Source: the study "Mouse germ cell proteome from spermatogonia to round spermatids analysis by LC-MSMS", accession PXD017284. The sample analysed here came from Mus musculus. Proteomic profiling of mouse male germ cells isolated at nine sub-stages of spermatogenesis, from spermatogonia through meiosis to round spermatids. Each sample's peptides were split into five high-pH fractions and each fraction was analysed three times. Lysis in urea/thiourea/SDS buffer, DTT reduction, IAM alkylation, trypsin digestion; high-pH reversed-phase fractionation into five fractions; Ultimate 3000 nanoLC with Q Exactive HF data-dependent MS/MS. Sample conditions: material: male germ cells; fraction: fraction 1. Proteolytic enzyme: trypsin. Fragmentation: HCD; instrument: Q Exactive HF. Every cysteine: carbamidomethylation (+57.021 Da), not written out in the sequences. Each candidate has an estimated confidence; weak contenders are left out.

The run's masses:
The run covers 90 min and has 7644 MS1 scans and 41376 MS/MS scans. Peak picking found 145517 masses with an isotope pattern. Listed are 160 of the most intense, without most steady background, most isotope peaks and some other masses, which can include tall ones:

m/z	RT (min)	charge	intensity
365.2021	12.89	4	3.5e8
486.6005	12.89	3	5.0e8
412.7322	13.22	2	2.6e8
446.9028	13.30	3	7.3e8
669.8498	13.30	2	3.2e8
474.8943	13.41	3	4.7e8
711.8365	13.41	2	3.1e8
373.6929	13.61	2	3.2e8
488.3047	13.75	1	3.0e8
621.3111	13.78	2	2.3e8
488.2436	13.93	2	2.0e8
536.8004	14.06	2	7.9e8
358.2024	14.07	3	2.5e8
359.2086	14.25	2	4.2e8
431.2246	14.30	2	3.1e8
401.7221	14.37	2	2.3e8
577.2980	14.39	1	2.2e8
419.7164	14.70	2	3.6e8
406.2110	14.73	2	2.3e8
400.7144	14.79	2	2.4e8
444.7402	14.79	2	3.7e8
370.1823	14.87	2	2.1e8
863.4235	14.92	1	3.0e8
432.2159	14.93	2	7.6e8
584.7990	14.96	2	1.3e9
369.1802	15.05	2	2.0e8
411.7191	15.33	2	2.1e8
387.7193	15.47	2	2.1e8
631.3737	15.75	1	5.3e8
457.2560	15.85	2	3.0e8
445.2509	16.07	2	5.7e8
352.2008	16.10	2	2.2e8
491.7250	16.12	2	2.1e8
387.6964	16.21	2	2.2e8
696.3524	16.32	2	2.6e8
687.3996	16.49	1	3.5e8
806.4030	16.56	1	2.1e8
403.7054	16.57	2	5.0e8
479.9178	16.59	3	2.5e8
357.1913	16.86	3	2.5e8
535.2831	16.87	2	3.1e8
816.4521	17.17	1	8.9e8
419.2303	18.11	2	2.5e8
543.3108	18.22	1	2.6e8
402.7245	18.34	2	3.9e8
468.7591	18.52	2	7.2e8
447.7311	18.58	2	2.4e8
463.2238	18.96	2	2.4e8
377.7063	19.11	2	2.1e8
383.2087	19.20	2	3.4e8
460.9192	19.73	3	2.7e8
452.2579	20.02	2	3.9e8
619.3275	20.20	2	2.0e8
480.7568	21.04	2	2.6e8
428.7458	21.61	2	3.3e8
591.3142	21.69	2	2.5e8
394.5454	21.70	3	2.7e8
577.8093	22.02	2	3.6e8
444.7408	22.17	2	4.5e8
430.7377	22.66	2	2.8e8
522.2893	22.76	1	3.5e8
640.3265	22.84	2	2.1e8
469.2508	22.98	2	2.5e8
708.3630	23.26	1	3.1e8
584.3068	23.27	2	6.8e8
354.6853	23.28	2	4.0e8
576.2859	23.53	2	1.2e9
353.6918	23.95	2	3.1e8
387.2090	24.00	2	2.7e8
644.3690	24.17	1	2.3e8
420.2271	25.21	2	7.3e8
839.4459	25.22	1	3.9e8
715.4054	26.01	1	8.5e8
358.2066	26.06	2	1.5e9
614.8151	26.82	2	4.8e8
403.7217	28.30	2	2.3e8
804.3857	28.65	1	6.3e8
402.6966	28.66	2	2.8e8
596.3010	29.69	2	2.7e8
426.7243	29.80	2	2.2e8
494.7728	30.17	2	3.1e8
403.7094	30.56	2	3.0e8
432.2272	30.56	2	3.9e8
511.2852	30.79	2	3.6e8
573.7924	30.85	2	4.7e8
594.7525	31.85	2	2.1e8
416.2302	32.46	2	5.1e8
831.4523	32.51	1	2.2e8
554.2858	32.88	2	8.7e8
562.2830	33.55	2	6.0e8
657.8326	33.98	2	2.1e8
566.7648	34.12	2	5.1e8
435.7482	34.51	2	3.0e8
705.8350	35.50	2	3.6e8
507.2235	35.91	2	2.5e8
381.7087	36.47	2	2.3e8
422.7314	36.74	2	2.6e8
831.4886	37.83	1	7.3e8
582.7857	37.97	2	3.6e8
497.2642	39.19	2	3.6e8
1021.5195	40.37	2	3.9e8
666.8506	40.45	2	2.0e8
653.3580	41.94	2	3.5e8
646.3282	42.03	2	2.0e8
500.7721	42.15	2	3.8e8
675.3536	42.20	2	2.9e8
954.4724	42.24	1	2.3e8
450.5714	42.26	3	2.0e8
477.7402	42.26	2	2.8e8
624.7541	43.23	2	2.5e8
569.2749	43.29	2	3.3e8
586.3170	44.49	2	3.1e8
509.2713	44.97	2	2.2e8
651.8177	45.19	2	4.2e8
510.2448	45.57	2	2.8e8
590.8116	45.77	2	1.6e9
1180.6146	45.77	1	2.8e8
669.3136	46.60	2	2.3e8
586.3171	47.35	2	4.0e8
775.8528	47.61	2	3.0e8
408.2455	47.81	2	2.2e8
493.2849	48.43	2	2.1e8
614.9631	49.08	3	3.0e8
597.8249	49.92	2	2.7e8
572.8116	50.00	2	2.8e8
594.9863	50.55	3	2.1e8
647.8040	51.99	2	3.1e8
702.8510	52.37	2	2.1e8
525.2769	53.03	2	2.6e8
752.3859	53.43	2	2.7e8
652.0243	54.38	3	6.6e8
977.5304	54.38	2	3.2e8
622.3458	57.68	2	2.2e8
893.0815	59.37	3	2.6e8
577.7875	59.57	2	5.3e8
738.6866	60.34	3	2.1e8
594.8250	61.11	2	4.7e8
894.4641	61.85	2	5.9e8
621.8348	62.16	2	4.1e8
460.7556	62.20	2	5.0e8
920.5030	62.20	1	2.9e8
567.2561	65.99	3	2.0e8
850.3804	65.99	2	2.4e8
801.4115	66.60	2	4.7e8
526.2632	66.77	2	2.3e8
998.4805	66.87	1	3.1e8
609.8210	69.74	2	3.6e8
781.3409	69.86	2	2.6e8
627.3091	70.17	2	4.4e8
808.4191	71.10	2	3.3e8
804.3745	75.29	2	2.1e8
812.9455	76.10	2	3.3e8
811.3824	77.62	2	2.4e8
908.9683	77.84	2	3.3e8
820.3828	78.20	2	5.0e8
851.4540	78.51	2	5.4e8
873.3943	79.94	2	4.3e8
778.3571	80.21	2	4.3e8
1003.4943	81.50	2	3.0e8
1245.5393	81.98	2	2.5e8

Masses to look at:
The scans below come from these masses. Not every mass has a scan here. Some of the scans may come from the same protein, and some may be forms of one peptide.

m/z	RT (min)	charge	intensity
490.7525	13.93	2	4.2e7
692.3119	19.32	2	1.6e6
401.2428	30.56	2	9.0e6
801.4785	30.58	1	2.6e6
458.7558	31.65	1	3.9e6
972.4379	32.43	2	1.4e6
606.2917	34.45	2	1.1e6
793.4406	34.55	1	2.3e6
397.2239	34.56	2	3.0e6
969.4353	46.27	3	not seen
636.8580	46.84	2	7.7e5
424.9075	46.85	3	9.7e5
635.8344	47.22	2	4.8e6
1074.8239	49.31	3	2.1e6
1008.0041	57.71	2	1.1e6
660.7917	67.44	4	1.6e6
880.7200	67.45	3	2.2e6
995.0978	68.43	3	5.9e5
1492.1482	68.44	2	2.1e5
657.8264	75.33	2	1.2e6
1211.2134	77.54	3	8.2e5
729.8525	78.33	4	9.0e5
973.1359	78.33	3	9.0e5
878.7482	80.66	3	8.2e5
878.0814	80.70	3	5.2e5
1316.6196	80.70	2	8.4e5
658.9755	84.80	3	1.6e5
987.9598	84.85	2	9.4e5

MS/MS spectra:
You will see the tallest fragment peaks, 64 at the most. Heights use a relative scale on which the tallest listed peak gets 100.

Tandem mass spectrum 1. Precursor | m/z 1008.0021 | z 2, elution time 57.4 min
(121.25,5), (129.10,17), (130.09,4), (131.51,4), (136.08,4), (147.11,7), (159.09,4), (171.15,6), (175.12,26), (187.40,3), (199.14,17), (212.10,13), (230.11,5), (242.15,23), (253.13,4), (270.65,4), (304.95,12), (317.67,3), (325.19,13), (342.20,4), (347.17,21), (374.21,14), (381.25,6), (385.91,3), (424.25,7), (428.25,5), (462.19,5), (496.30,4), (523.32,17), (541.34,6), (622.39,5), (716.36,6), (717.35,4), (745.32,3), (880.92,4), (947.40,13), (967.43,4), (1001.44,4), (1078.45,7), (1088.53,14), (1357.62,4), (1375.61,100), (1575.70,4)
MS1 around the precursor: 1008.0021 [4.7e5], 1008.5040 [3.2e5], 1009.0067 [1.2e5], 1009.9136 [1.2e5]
Fragment matches: 175.12 is y1, 347.17 is y3, 462.19 is y4, 947.40 is y9, 1078.45 is y10, 1375.61 is y13, 1575.70 is y15, 199.14 is b2, 541.34 is b5, 1357.62 is y13-H2O, 523.32 is b5-H2O, 622.39 is b6-H2O, 171.15 is a2, 212.10 is int. QT-H2O, 230.11 is int. QT, 242.15 is int. IQ
Top hit: VVIQTVPTVMPASTEN(deam)GDR, 90%

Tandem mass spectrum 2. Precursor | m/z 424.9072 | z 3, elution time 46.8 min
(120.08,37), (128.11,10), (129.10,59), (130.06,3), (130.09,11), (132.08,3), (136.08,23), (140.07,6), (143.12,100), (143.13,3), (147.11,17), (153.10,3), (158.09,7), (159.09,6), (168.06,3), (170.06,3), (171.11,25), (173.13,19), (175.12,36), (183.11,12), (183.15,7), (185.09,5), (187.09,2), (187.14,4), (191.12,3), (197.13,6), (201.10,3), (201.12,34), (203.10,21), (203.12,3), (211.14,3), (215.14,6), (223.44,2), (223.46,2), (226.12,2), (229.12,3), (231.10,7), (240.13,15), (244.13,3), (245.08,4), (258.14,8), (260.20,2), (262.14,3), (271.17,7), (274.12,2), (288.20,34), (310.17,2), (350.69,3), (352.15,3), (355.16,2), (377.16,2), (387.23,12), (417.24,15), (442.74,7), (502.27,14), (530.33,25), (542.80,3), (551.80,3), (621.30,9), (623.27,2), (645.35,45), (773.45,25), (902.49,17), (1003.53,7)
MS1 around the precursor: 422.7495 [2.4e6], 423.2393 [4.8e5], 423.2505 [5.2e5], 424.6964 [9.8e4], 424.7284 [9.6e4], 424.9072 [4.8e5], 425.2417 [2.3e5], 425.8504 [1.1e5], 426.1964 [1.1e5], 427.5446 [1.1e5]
Fragment matches: 175.12 is y1, 288.20 is y2, 417.24 is y3, 530.33 is y4, 645.35 is y5, 773.45 is y6, 387.23 is y6 2+, 902.49 is y7, 502.27 is y8 2+, 551.80 is y9 2+, 171.11 is b2, 158.09 is y1-NH3, 271.17 is y2-NH3, 442.74 is y7-H2O 2+, 542.80 is y9-H2O 2+, 153.10 is b2-H2O, 143.12 is a2, 173.13 is int. VT-CO, 183.11 is int. VT-H2O, 201.12 is int. VT, 203.10 is int. TE-CO, 229.12 is int. DL, 231.10 is int. TE, 240.13 is int. EK-H2O, 244.13 is int. KD, 258.14 is int. EK
Top hit: GLVTEKDLELR, 99%

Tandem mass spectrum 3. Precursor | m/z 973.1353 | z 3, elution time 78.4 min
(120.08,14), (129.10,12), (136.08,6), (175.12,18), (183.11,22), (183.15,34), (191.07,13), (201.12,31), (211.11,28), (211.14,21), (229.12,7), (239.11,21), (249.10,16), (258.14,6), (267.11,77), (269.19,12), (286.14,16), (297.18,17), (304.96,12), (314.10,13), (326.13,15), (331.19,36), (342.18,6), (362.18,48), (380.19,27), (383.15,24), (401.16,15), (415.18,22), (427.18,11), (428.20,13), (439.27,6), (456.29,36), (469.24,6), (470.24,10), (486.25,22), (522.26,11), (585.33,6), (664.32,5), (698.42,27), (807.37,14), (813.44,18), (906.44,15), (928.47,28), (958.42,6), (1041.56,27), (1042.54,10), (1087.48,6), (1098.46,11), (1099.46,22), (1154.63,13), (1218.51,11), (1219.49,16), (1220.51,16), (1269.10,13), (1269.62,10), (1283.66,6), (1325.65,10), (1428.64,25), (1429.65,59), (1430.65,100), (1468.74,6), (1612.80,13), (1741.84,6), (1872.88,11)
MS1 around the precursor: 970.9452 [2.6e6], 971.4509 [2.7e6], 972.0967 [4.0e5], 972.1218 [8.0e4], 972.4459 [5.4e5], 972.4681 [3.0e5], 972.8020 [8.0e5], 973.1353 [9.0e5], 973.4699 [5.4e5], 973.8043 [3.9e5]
Fragment matches: 175.12 is y1, 456.29 is y4, 585.33 is y5, 698.42 is y6, 813.44 is y7, 928.47 is y8, 1041.56 is y9, 1154.63 is y10, 1283.66 is y11, 1468.74 is y13, 1612.80 is y15, 1741.84 is y16, 1872.88 is y17, 267.11 is b2, 380.19 is b3, 807.37 is b7, 906.44 is b8, 522.26 is b9 2+, 439.27 is y4-NH3, 249.10 is b2-H2O, 362.18 is b3-H2O, 1429.65 is b13-H2O, 239.11 is a2, 183.15 is int. LP-CO, 201.12 is int. LD-CO, 211.14 is int. LP, 229.12 is int. LD, 342.18 is int. LPM, 428.20 is int. PMQA, 664.32 is int. PMQAVH, 1430.65 is b13-H2O isotope
Top hit: HELPMQAVHMEGSGQELLDDLEPALR selected as M+2, 99%

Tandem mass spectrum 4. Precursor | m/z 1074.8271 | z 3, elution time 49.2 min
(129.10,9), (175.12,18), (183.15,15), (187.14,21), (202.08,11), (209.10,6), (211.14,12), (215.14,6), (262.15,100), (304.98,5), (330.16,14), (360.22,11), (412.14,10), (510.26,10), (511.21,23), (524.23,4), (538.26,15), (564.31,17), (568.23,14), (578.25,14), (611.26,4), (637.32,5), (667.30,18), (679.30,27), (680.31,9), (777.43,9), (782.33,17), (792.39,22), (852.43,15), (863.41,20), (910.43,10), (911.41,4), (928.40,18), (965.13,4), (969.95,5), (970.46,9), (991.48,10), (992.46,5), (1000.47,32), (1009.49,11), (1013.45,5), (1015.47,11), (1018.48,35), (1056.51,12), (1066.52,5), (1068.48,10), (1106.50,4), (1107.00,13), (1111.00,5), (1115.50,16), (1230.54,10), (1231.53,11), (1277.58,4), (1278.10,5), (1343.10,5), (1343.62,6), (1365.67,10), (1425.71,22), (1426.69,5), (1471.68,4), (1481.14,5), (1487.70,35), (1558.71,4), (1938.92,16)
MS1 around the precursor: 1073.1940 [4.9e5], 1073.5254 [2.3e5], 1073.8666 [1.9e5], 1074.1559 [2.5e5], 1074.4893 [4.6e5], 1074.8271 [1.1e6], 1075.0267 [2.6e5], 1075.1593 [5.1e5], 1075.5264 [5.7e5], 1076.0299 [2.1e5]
Fragment matches: 175.12 is y1, 262.15 is y2, 578.25 is y6, 679.30 is y7, 792.39 is y8, 863.41 is y9, 1000.47 is y10, 1115.50 is y11, 1230.54 is y12, 1343.62 is y13, 1471.68 is y14, 1558.71 is y15, 928.40 is y17 2+, 1013.45 is y19 2+, 1106.50 is y20 2+, 1277.58 is y23 2+, 215.14 is b2, 330.16 is b3, 538.26 is b5, 667.30 is b6, 782.33 is b7, 910.43 is b8, 1009.49 is b9, 1365.67 is b12, 1111.00 is b19 2+, 991.48 is b9-H2O, 992.46 is b9-NH3, 187.14 is a2, 510.26 is a5, 1068.48 is precursor-NH3 3+, 202.08 is int. GGS, 209.10 is int. AH, 1107.00 is y20 2+ isotope
Top hit: TLDAHEDKVWGLHCSQLDDHAITGGSDSR selected as M+2, 99%

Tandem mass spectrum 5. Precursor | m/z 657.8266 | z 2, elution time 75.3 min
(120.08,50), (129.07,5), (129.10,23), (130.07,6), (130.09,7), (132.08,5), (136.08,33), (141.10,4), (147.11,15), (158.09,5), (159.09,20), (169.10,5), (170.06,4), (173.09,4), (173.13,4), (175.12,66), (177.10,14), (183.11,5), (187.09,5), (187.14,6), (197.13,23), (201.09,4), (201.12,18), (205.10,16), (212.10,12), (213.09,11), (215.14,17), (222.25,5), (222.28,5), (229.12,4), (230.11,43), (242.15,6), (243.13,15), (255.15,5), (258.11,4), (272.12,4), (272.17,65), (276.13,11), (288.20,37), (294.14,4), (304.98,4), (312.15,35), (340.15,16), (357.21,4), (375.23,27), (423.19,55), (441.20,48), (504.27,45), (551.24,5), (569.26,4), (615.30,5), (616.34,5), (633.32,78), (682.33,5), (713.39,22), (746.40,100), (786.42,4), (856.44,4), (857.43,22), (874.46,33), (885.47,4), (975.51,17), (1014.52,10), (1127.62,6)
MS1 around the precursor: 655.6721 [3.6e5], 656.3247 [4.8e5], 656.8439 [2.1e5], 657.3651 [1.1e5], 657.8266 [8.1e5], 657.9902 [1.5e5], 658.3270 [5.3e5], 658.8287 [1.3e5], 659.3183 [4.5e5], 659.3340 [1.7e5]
Fragment matches: 175.12 is y1, 288.20 is y2, 375.23 is y3, 504.27 is y4, 633.32 is y5, 746.40 is y6, 874.46 is y7, 975.51 is y8, 340.15 is b3, 441.20 is b4, 569.26 is b5, 158.09 is y1-NH3, 615.30 is y5-H2O, 856.44 is y7-H2O, 857.43 is y7-NH3, 423.19 is b4-H2O, 551.24 is b5-H2O, 312.15 is a3, 173.13 is int. SI-CO, 183.11 is int. SI-H2O, 187.14 is int. IT-CO, 197.13 is int. IT-H2O, 201.12 is int. SI, 212.10 is int. TQ-H2O, 215.14 is int. IT, 229.12 is int. DI, 230.11 is int. TQ, 242.15 is int. QL, 243.13 is int. LE
Top hit: (pyro)-QDITQLEESIR, 99%

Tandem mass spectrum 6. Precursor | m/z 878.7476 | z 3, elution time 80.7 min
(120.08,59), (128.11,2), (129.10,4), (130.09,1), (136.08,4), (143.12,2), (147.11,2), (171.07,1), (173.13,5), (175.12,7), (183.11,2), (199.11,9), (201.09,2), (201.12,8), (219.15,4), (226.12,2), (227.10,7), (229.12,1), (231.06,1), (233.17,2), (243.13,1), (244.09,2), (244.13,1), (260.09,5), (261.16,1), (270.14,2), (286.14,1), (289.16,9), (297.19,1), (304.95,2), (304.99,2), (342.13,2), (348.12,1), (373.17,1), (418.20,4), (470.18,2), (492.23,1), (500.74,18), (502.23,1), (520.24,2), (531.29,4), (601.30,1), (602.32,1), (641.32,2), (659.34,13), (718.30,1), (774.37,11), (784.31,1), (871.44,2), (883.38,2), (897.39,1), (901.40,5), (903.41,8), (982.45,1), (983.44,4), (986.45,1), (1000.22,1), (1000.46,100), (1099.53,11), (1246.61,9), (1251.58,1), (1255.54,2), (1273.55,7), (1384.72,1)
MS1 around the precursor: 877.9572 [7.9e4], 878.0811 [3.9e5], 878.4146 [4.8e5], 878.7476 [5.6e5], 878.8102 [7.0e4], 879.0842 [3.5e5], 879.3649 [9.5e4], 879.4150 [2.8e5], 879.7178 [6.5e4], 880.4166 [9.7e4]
Fragment matches: 175.12 is y1, 289.16 is y2, 418.20 is y3, 531.29 is y4, 659.34 is y5, 774.37 is y6, 903.41 is y7, 1000.46 is y8, 500.74 is y8 2+, 1099.53 is y9, 1246.61 is y10, 201.12 is b2, 901.40 is b8, 1273.55 is b12, 982.45 is y8-H2O, 983.44 is y8-NH3, 492.23 is y8-NH3 2+, 183.11 is b2-H2O, 270.14 is b3-H2O, 883.38 is b8-H2O, 1255.54 is b12-H2O, 173.13 is a2, 199.11 is int. PE-CO, 227.10 is int. PE, 233.17 is int. FL-CO, 243.13 is int. LE, 244.09 is int. DQ, 260.09 is int. SDG, 261.16 is int. FL, 286.14 is int. DGL, 342.13 is int. PED, 470.18 is int. PEDQ, 120.08 is immonium F, 136.08 is immonium Y
Top hit: VTSTDSYFLSDGLFVPEDQLENR selected as M+2, 99%

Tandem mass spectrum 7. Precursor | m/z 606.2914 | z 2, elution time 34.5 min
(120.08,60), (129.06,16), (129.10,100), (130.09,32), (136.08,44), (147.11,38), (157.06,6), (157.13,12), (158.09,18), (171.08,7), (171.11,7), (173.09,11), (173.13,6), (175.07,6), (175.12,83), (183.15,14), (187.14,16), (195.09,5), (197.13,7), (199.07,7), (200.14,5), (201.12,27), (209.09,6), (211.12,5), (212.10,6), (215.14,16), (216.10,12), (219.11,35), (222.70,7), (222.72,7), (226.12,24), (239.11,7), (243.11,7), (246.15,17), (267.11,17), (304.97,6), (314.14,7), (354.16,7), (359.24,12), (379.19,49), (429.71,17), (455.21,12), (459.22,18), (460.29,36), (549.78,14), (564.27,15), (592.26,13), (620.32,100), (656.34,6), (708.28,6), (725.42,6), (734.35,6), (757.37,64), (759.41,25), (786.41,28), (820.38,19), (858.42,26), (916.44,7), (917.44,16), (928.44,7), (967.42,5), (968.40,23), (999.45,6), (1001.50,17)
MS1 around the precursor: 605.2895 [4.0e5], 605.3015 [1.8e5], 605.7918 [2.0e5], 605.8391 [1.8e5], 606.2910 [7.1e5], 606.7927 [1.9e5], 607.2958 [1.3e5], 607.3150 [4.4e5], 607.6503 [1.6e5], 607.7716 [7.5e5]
Fragment matches: 175.12 is y1, 246.15 is y2, 359.24 is y3, 460.29 is y4, 620.32 is y5, 757.37 is y6, 379.19 is y6 2+, 858.42 is y7, 429.71 is y7 2+, 354.16 is b3, 455.21 is b4, 592.26 is b5, 158.09 is y1-NH3, 564.27 is a5
Top hit: (pyro)-QELTHCTLAR, 99%

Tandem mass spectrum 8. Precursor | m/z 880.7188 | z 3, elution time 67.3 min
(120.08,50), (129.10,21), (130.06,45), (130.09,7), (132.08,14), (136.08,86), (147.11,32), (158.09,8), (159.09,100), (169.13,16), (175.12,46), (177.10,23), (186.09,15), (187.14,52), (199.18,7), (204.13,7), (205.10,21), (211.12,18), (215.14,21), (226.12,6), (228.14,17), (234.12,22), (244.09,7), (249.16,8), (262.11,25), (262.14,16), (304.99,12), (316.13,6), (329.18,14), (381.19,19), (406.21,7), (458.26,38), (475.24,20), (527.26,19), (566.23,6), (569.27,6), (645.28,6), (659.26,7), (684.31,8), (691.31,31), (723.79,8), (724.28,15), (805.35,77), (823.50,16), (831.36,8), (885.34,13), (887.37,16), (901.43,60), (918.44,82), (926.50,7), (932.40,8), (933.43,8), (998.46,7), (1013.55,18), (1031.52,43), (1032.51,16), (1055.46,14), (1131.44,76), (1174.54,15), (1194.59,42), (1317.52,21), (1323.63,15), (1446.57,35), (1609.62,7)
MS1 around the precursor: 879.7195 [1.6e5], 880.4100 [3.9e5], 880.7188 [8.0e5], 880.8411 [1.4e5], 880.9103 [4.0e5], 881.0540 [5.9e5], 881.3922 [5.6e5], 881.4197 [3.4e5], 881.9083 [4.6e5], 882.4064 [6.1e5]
Fragment matches: 175.12 is y1, 475.24 is y3, 691.31 is y5, 805.35 is y6, 918.44 is y7, 1031.52 is y8, 1194.59 is y9, 1323.63 is y10, 228.14 is b2, 527.26 is b5, 887.37 is b9, 1131.44 is b11, 566.23 is b11 2+, 1317.52 is b12, 659.26 is b12 2+, 1446.57 is b13, 723.79 is b13 2+, 1609.62 is b14, 158.09 is y1-NH3, 211.12 is b2-NH3, 316.13 is int. WE, 136.08 is immonium Y, 159.09 is immonium W
Top hit: ARPSDTGSDEDWEYLLNSEYHR, 99%

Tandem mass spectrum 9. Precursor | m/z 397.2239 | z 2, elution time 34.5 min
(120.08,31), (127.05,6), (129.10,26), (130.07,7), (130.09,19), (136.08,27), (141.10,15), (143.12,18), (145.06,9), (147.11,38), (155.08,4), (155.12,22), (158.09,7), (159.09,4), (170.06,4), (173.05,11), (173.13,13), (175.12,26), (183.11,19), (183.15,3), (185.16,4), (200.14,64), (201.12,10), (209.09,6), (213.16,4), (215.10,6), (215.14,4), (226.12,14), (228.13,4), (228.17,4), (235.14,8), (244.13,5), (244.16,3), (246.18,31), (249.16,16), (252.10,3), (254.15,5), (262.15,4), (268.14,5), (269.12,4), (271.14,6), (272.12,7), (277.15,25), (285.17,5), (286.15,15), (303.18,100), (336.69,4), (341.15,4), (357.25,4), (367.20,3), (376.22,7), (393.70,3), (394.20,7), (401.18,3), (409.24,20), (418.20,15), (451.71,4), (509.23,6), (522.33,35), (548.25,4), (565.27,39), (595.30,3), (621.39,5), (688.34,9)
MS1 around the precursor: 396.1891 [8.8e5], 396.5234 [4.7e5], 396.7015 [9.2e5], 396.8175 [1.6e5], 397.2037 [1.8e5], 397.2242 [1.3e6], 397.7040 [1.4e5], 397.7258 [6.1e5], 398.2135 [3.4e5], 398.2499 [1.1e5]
Fragment matches: 147.11 is y1, 246.18 is y2, 409.24 is y3, 522.33 is y4, 621.39 is y5, 173.05 is b2, 272.12 is b3, 129.10 is y1-H2O, 130.09 is y1-NH3, 228.17 is y2-H2O, 367.20 is b4-H2O, 145.06 is a2, 244.13 is a3, 376.22 is int. VLY, 136.08 is immonium Y
Top hit: DGVLYVK, 99%

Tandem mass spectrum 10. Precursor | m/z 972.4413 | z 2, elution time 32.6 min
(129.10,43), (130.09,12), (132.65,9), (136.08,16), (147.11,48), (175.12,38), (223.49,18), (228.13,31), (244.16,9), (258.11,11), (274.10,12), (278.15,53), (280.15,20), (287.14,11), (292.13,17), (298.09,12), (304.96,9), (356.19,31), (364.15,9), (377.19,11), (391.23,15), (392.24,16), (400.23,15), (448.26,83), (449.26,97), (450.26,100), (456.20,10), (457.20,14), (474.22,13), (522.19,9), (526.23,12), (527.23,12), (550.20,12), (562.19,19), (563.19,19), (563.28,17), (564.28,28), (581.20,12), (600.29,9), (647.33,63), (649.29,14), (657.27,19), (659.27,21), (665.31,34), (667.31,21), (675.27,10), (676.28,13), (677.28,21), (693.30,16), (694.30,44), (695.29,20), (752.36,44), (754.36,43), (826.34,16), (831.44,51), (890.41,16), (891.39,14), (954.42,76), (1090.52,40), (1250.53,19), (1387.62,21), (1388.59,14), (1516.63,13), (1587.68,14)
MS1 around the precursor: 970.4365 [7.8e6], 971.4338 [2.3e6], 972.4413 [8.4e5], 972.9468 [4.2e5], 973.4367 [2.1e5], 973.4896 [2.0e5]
Fragment matches: 175.12 is y1, 377.19 is y3, 647.33 is y6, 890.41 is y8, 1090.52 is y10, 1250.53 is y11, 1387.62 is y12, 694.30 is y12 2+, 1516.63 is y13, 1587.68 is y14, 228.13 is b2, 356.19 is b3, 527.23 is b9 2+
Top hit: VQQAEHCSIQDAQAAMR selected as M+1, 99%

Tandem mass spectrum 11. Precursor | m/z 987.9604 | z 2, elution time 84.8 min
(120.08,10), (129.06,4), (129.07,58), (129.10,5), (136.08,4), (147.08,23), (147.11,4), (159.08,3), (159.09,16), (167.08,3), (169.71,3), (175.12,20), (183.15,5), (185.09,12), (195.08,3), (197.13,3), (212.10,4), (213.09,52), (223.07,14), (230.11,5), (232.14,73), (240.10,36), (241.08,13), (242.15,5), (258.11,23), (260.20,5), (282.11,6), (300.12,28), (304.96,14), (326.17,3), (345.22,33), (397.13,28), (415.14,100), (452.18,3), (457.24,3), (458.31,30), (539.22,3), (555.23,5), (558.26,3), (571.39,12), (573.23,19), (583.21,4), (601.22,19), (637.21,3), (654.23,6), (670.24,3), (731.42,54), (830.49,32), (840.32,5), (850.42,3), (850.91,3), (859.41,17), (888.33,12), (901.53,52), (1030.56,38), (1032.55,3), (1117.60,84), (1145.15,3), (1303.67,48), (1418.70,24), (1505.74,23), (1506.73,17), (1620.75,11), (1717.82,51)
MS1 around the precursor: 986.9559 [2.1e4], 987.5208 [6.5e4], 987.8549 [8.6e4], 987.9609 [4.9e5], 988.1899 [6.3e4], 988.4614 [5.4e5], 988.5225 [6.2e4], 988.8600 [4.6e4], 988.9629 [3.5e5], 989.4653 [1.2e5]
Fragment matches: 175.12 is y1, 232.14 is y2, 345.22 is y3, 458.31 is y4, 571.39 is y5, 731.42 is y6, 830.49 is y7, 901.53 is y8, 1030.56 is y9, 1117.60 is y10, 1303.67 is y11, 1418.70 is y12, 1505.74 is y13, 1620.75 is y14, 1717.82 is y15, 859.41 is y15 2+, 258.11 is b2, 850.42 is y15-H2O 2+, 850.91 is y15-NH3 2+, 240.10 is b2-H2O, 241.08 is b2-NH3, 452.18 is b4-H2O, 539.22 is b5-H2O, 654.23 is b6-H2O, 840.32 is b7-H2O, 230.11 is a2, 185.09 is int. PD-CO, 213.09 is int. PD, 282.11 is int. PDS-H2O, 300.12 is int. PDS, 415.14 is int. PDSD, 601.22 is int. PDSDW, 159.09 is immonium W
Top hit: EQPDSDWSEAVCLLIGR, 99%

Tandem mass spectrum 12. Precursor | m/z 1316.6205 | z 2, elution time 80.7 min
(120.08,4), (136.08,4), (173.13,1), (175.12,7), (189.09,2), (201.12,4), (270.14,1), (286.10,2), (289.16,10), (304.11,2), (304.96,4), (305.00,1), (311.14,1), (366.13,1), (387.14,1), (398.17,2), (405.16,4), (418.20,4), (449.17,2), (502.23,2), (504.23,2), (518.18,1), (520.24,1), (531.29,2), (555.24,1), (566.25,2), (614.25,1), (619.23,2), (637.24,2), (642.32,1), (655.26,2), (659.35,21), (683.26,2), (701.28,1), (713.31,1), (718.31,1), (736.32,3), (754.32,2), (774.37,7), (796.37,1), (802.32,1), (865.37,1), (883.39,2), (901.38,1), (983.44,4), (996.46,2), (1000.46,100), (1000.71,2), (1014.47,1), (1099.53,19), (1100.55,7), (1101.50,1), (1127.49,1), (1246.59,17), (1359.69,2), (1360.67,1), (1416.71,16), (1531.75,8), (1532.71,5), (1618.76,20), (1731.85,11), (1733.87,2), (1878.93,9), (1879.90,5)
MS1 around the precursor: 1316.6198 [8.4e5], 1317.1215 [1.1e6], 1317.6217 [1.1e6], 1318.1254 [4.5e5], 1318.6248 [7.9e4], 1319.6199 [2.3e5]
Fragment matches: 175.12 is y1, 289.16 is y2, 418.20 is y3, 531.29 is y4, 659.35 is y5, 774.37 is y6, 1000.46 is y8, 1099.53 is y9, 1246.59 is y10, 1359.69 is y11, 1416.71 is y12, 1531.75 is y13, 1618.76 is y14, 1731.85 is y15, 1878.93 is y16, 201.12 is b2, 504.23 is b5, 754.32 is b7, 901.38 is b8, 1014.47 is b9, 1101.50 is b10, 642.32 is y5-NH3, 983.44 is y8-NH3, 270.14 is b3-H2O, 736.32 is b7-H2O, 883.39 is b8-H2O, 996.46 is b9-H2O, 173.13 is a2, 189.09 is int. TS, 286.10 is int. STD-H2O, 304.11 is int. STD, 311.14 is int. YF, 398.17 is int. SYF, 405.16 is int. TSTD, 120.08 is immonium F, 136.08 is immonium Y
Top hit: VTSTDSYFLSDGLFVPEDQLENR, 99%

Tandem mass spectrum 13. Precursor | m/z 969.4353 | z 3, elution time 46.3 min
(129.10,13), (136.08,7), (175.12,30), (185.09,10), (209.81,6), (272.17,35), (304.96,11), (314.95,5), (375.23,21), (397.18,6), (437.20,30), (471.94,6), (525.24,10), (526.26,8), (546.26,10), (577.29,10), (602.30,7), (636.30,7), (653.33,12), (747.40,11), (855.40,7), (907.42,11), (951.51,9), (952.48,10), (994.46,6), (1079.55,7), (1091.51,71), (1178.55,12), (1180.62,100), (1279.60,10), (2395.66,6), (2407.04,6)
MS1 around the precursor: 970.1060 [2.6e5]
Fragment matches: 175.12 is y1, 375.23 is y3, 577.29 is y5, 747.40 is y7, 907.42 is y8, 994.46 is y9, 1091.51 is y10, 546.26 is y10 2+, 1178.55 is y11, 1279.60 is y12, 397.18 is b4, 525.24 is b5, 653.33 is b6, 1079.55 is b10, 636.30 is b6-NH3, 185.09 is int. SP
Top hit: PGNQQKPESLETDSDTSPSCGLSDLSR selected as M+1, 99%

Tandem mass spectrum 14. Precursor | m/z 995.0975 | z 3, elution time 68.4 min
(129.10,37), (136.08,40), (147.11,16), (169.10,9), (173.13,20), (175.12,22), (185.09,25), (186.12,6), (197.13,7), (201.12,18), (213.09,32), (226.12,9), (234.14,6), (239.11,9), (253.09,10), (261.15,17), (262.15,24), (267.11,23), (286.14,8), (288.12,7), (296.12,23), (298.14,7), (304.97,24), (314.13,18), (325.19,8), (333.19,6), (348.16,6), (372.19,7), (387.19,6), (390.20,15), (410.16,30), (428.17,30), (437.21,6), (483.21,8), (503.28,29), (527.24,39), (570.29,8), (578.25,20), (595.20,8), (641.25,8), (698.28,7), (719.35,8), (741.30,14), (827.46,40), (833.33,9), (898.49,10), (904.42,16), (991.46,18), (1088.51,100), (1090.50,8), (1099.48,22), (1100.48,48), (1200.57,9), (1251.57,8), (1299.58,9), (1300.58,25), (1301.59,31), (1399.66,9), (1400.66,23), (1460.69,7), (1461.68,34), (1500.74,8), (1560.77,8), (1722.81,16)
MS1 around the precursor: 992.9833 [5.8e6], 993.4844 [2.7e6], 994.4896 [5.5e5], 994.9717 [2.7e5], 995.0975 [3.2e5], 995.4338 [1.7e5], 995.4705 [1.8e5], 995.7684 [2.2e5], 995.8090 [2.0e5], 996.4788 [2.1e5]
Fragment matches: 175.12 is y1, 262.15 is y2, 333.19 is y3, 719.35 is y6, 904.42 is y9, 991.46 is y10, 1088.51 is y11, 1251.57 is y12, 483.21 is b6, 387.19 is y7-NH3 2+, 226.12 is int. GAP, 288.12 is int. EAS, 298.14 is int. PAE, 136.08 is immonium Y
Top hit: GGAPAETTWPGEGAGGDGYYPSGGAWAEASR selected as M+1, 90%

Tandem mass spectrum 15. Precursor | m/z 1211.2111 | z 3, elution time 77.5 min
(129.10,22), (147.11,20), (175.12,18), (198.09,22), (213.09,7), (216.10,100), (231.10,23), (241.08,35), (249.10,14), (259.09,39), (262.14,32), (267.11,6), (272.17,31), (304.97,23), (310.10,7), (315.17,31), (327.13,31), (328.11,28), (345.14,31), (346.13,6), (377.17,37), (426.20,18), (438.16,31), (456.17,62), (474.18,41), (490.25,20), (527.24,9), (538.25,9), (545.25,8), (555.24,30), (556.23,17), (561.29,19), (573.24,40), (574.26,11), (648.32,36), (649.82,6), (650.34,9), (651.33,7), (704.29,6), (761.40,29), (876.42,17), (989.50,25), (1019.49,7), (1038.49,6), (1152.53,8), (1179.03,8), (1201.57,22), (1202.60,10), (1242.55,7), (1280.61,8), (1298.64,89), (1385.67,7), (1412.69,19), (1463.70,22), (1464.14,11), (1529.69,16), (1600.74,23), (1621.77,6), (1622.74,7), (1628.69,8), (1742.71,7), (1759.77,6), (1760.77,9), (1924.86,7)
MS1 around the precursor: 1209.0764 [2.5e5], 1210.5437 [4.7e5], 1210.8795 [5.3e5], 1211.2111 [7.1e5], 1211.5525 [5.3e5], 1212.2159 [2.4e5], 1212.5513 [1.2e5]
Fragment matches: 147.11 is y1, 262.14 is y2, 377.17 is y3, 490.25 is y4, 561.29 is y5, 648.32 is y6, 761.40 is y7, 876.42 is y8, 989.50 is y9, 1298.64 is y12, 649.82 is y12 2+, 1412.69 is y13, 1600.74 is y15, 1242.55 is y23 2+, 1529.69 is y29 2+, 259.09 is b2, 346.13 is b3, 474.18 is b4, 573.24 is b5, 704.29 is b6, 129.10 is y1-H2O, 241.08 is b2-H2O, 328.11 is b3-H2O, 456.17 is b4-H2O, 555.24 is b5-H2O, 231.10 is a2, 545.25 is a5, 198.09 is int. SQ-H2O, 213.09 is int. PD, 216.10 is int. SQ, 315.17 is int. SQV, 327.13 is int. ESQ-H2O, 345.14 is int. ESQ, 538.25 is int. PPDLD, 651.33 is int. PPDLDL
Top hit: EESQVMGTGN(deam)LQSTMLEGHGMNPPDLDLSAIDDK selected as M+1, 70% / EESQVMGTGNLQSTMLEGHGMNPPDLDLSAIDDK selected as M+2, 10% / EESQVMGTGNLQ(deam)STMLEGHGMNPPDLDLSAIDDK selected as M+1, 5%

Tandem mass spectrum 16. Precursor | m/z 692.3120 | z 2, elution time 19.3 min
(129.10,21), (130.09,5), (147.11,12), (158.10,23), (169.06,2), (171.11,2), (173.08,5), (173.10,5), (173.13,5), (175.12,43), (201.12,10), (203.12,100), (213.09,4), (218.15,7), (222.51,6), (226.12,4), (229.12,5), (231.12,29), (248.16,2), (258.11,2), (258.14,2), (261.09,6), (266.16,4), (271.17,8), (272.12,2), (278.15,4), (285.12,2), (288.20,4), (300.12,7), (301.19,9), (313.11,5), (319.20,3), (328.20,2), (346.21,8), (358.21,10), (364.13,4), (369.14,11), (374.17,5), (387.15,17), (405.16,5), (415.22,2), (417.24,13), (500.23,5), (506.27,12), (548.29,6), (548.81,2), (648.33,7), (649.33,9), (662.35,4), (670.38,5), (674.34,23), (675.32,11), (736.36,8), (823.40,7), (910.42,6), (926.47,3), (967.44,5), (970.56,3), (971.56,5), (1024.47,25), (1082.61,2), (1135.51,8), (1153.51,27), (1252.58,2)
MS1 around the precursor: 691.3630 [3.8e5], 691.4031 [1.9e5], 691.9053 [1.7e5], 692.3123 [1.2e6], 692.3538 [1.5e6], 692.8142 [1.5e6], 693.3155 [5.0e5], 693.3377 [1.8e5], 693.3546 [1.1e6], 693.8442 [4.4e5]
Fragment matches: 147.11 is y1, 218.15 is y2, 346.21 is y3, 417.24 is y4, 548.29 is y5, 649.33 is y6, 736.36 is y7, 823.40 is y8, 910.42 is y9, 967.44 is y10, 1024.47 is y11, 1153.51 is y12, 1252.58 is y13, 231.12 is b2, 129.10 is y1-H2O, 130.09 is y1-NH3, 201.12 is y2-NH3, 328.20 is y3-H2O, 1135.51 is y12-H2O, 203.12 is a2, 229.12 is int. VE
Top hit: MVEGGSSSTMAQAK, 99%

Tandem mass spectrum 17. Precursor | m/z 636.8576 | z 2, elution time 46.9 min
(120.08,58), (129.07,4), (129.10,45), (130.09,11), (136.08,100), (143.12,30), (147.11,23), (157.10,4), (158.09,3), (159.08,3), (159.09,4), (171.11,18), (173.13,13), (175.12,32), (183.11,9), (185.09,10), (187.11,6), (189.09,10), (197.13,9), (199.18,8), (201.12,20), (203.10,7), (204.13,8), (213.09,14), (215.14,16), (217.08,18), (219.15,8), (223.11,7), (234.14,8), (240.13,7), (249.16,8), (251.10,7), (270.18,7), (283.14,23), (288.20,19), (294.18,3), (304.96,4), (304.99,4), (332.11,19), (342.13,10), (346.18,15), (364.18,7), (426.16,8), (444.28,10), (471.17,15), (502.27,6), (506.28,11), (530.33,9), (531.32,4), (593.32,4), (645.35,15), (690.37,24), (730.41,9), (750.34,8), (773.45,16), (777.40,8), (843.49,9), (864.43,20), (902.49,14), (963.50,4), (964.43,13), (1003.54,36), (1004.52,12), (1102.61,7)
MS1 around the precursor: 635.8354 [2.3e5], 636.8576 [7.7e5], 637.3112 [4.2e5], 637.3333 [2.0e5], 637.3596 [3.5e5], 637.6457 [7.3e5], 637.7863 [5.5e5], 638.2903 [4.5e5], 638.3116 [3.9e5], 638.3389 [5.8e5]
Same neutral mass as scan 2, in a different charge state and at about the same time. Recurring here: scan 2's b2, y1, y2, y4, y5, y6, y7 and y8 2+.
Fragment matches: 175.12 is y1, 288.20 is y2, 530.33 is y4, 645.35 is y5, 773.45 is y6, 902.49 is y7, 1003.54 is y8, 502.27 is y8 2+, 1102.61 is y9, 171.11 is b2, 270.18 is b3, 158.09 is y1-NH3, 143.12 is a2
Top hit: GLVTEKDLELR, 99%

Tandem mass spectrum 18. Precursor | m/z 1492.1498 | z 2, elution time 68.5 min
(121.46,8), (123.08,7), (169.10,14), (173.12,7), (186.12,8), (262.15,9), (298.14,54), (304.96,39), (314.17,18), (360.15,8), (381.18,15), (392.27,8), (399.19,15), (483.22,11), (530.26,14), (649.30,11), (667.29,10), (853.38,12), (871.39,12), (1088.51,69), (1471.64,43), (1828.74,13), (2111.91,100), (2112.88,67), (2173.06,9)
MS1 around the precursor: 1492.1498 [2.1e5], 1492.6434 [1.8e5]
Fragment matches: 262.15 is y2, 1088.51 is y11, 1471.64 is y14, 2111.91 is y22, 483.22 is b6, 871.39 is b9, 667.29 is b8-H2O, 853.38 is b9-H2O, 169.10 is int. AP, 298.14 is int. PAE, 399.19 is int. PAET
Top hit: GGAPAETTWPGEGAGGDGYYPSGGAWAEASR selected as M+1, 60%

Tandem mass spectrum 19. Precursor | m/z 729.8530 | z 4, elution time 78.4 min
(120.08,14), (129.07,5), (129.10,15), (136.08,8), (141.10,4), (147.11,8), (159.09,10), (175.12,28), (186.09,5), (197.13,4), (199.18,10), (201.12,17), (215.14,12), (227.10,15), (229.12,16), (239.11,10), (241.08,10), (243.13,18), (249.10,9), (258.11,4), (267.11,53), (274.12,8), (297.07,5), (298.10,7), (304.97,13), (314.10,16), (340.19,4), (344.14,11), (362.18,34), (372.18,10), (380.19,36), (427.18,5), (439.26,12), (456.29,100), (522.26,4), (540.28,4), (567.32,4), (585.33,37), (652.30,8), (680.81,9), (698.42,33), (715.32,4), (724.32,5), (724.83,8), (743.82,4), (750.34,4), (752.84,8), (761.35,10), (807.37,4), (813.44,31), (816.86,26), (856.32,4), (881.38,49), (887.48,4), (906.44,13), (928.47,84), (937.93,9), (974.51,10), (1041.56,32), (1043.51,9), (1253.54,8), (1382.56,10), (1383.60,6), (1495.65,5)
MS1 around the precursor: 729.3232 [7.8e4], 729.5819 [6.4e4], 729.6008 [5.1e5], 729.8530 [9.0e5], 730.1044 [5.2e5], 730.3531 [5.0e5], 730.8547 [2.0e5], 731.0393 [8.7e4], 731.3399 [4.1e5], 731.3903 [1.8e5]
Fragment matches: 175.12 is y1, 456.29 is y4, 585.33 is y5, 698.42 is y6, 813.44 is y7, 928.47 is y8, 1041.56 is y9, 267.11 is b2, 380.19 is b3, 807.37 is b7, 906.44 is b8, 1043.51 is b9, 522.26 is b9 2+, 652.30 is b11 2+, 680.81 is b12 2+, 724.32 is b13 2+, 752.84 is b14 2+, 816.86 is b15 2+, 881.38 is b16 2+, 937.93 is b17 2+, 439.26 is y4-NH3, 567.32 is y5-H2O, 249.10 is b2-H2O, 362.18 is b3-H2O, 715.32 is b13-H2O 2+, 743.82 is b14-H2O 2+, 239.11 is a2, 186.09 is int. GQ, 201.12 is int. LD-CO, 215.14 is int. EL-CO, 227.10 is int. EP, 229.12 is int. LD, 243.13 is int. EL, 258.11 is int. QE, 340.19 is int. ELP, 344.14 is int. LDD, 724.83 is b13 2+ isotope
Top hit: HELPMQAVHMEGSGQELLDDLEPALR selected as M+1, 99%

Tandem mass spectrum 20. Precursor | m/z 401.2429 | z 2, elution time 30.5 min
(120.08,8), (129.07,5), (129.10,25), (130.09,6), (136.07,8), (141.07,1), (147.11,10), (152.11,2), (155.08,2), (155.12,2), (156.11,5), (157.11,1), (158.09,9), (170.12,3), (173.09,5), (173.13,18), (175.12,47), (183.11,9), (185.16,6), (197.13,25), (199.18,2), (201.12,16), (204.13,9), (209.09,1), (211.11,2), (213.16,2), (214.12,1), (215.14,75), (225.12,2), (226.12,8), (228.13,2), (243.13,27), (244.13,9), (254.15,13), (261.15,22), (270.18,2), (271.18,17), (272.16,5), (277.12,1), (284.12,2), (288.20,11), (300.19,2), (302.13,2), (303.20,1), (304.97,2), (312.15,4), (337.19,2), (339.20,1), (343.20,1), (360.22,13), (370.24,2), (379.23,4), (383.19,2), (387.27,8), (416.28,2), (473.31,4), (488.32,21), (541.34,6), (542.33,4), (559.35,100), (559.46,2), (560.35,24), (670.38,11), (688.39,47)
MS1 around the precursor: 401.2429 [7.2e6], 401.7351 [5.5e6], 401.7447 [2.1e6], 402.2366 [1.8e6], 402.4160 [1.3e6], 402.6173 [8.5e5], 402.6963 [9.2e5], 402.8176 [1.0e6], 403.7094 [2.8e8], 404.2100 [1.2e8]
Fragment matches: 175.12 is y1, 288.20 is y2, 387.27 is y3, 488.32 is y4, 559.35 is y5, 688.39 is y6, 243.13 is b2, 157.11 is y1-H2O, 158.09 is y1-NH3, 271.18 is y2-NH3, 370.24 is y3-NH3, 541.34 is y5-H2O, 670.38 is y6-H2O, 225.12 is b2-H2O, 215.14 is a2, 155.08 is int. AT-H2O, 173.09 is int. AT, 173.13 is int. TV-CO, 183.11 is int. TV-H2O, 185.16 is int. VL-CO, 201.12 is int. TV, 213.16 is int. VL, 254.15 is int. ATV-H2O, 272.16 is int. ATV, 284.12 is int. EAT-H2O, 302.13 is int. EAT
Top hit: LEATVLR, 99%

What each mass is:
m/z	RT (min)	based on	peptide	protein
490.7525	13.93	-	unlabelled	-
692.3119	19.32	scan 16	MVEGGSSSTMAQAK	Urod
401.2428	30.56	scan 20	LEATVLR	Tbl3
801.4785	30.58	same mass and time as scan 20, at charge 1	LEATVLR	Tbl3
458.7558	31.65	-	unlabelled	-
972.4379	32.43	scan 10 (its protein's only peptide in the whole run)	VQQAEHCSIQDAQAAMR selected as M+1	Rexo4 (rests on one peptide)
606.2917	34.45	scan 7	(pyro)-QELTHCTLAR	Tbl3
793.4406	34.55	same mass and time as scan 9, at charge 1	DGVLYVK	Anapc1
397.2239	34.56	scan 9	DGVLYVK	Anapc1
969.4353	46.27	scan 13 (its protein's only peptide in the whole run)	PGNQQKPESLETDSDTSPSCGLSDLSR selected as M+1	Proser2 (rests on one peptide)
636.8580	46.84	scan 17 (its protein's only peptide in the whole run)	GLVTEKDLELR	Haus8 (rests on one peptide)
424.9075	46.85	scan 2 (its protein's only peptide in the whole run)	GLVTEKDLELR	Haus8 (rests on one peptide)
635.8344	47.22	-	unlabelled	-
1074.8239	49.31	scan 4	TLDAHEDKVWGLHCSQLDDHAITGGSDSR selected as M+2	Tbl3
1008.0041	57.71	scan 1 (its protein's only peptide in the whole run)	VVIQTVPTVMPASTEN(deam)GDR	Elf2 (rests on one peptide)
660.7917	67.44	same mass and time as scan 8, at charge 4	ARPSDTGSDEDWEYLLNSEYHR	Anapc1
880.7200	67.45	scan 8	ARPSDTGSDEDWEYLLNSEYHR	Anapc1
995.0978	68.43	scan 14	GGAPAETTWPGEGAGGDGYYPSGGAWAEASR selected as M+1	Bag4
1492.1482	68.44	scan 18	GGAPAETTWPGEGAGGDGYYPSGGAWAEASR selected as M+1 (uncertain)	Bag4, if the peptide is right
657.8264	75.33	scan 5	(pyro)-QDITQLEESIR	Srpk1
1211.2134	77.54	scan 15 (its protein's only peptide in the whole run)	EESQVMGTGN(deam)LQSTMLEGHGMNPPDLDLSAIDDK selected as M+1 (uncertain)	Haus8 (rests on one peptide)
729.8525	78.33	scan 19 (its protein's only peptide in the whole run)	HELPMQAVHMEGSGQELLDDLEPALR selected as M+1	Haus8 (rests on one peptide)
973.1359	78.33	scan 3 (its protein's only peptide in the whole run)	HELPMQAVHMEGSGQELLDDLEPALR selected as M+2	Haus8 (rests on one peptide)
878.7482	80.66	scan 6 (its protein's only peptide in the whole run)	VTSTDSYFLSDGLFVPEDQLENR selected as M+2	UPF0489 protein C5orf22 homolog (Q8BGC1) (rests on one peptide)
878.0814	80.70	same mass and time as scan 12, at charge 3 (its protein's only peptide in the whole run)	VTSTDSYFLSDGLFVPEDQLENR	UPF0489 protein C5orf22 homolog (Q8BGC1) (rests on one peptide)
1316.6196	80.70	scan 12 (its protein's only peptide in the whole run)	VTSTDSYFLSDGLFVPEDQLENR	UPF0489 protein C5orf22 homolog (Q8BGC1) (rests on one peptide)
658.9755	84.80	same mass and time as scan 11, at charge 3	EQPDSDWSEAVCLLIGR	Anapc1
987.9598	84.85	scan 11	EQPDSDWSEAVCLLIGR	Anapc1

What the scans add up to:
- Scans 2, 3, 15, 17 and 19: 3 peptides of HAUS augmin-like complex subunit 8 (Haus8, Q99L00). These scans cover residues 71-104, 245-270 and 313-323 of its 373 residues.
- Scans 4, 7 and 20: 3 peptides of Transducin beta-like protein 3 (Tbl3, Q8C4J7). These scans cover residues 293-302, 600-628 and 699-705 of its 801 residues.
- Scans 8, 9 and 11: 3 peptides of Anaphase-promoting complex subunit 1 (Anapc1, P53995). These scans cover residues 696-717, 964-980 and 1694-1700 of its 1944 residues.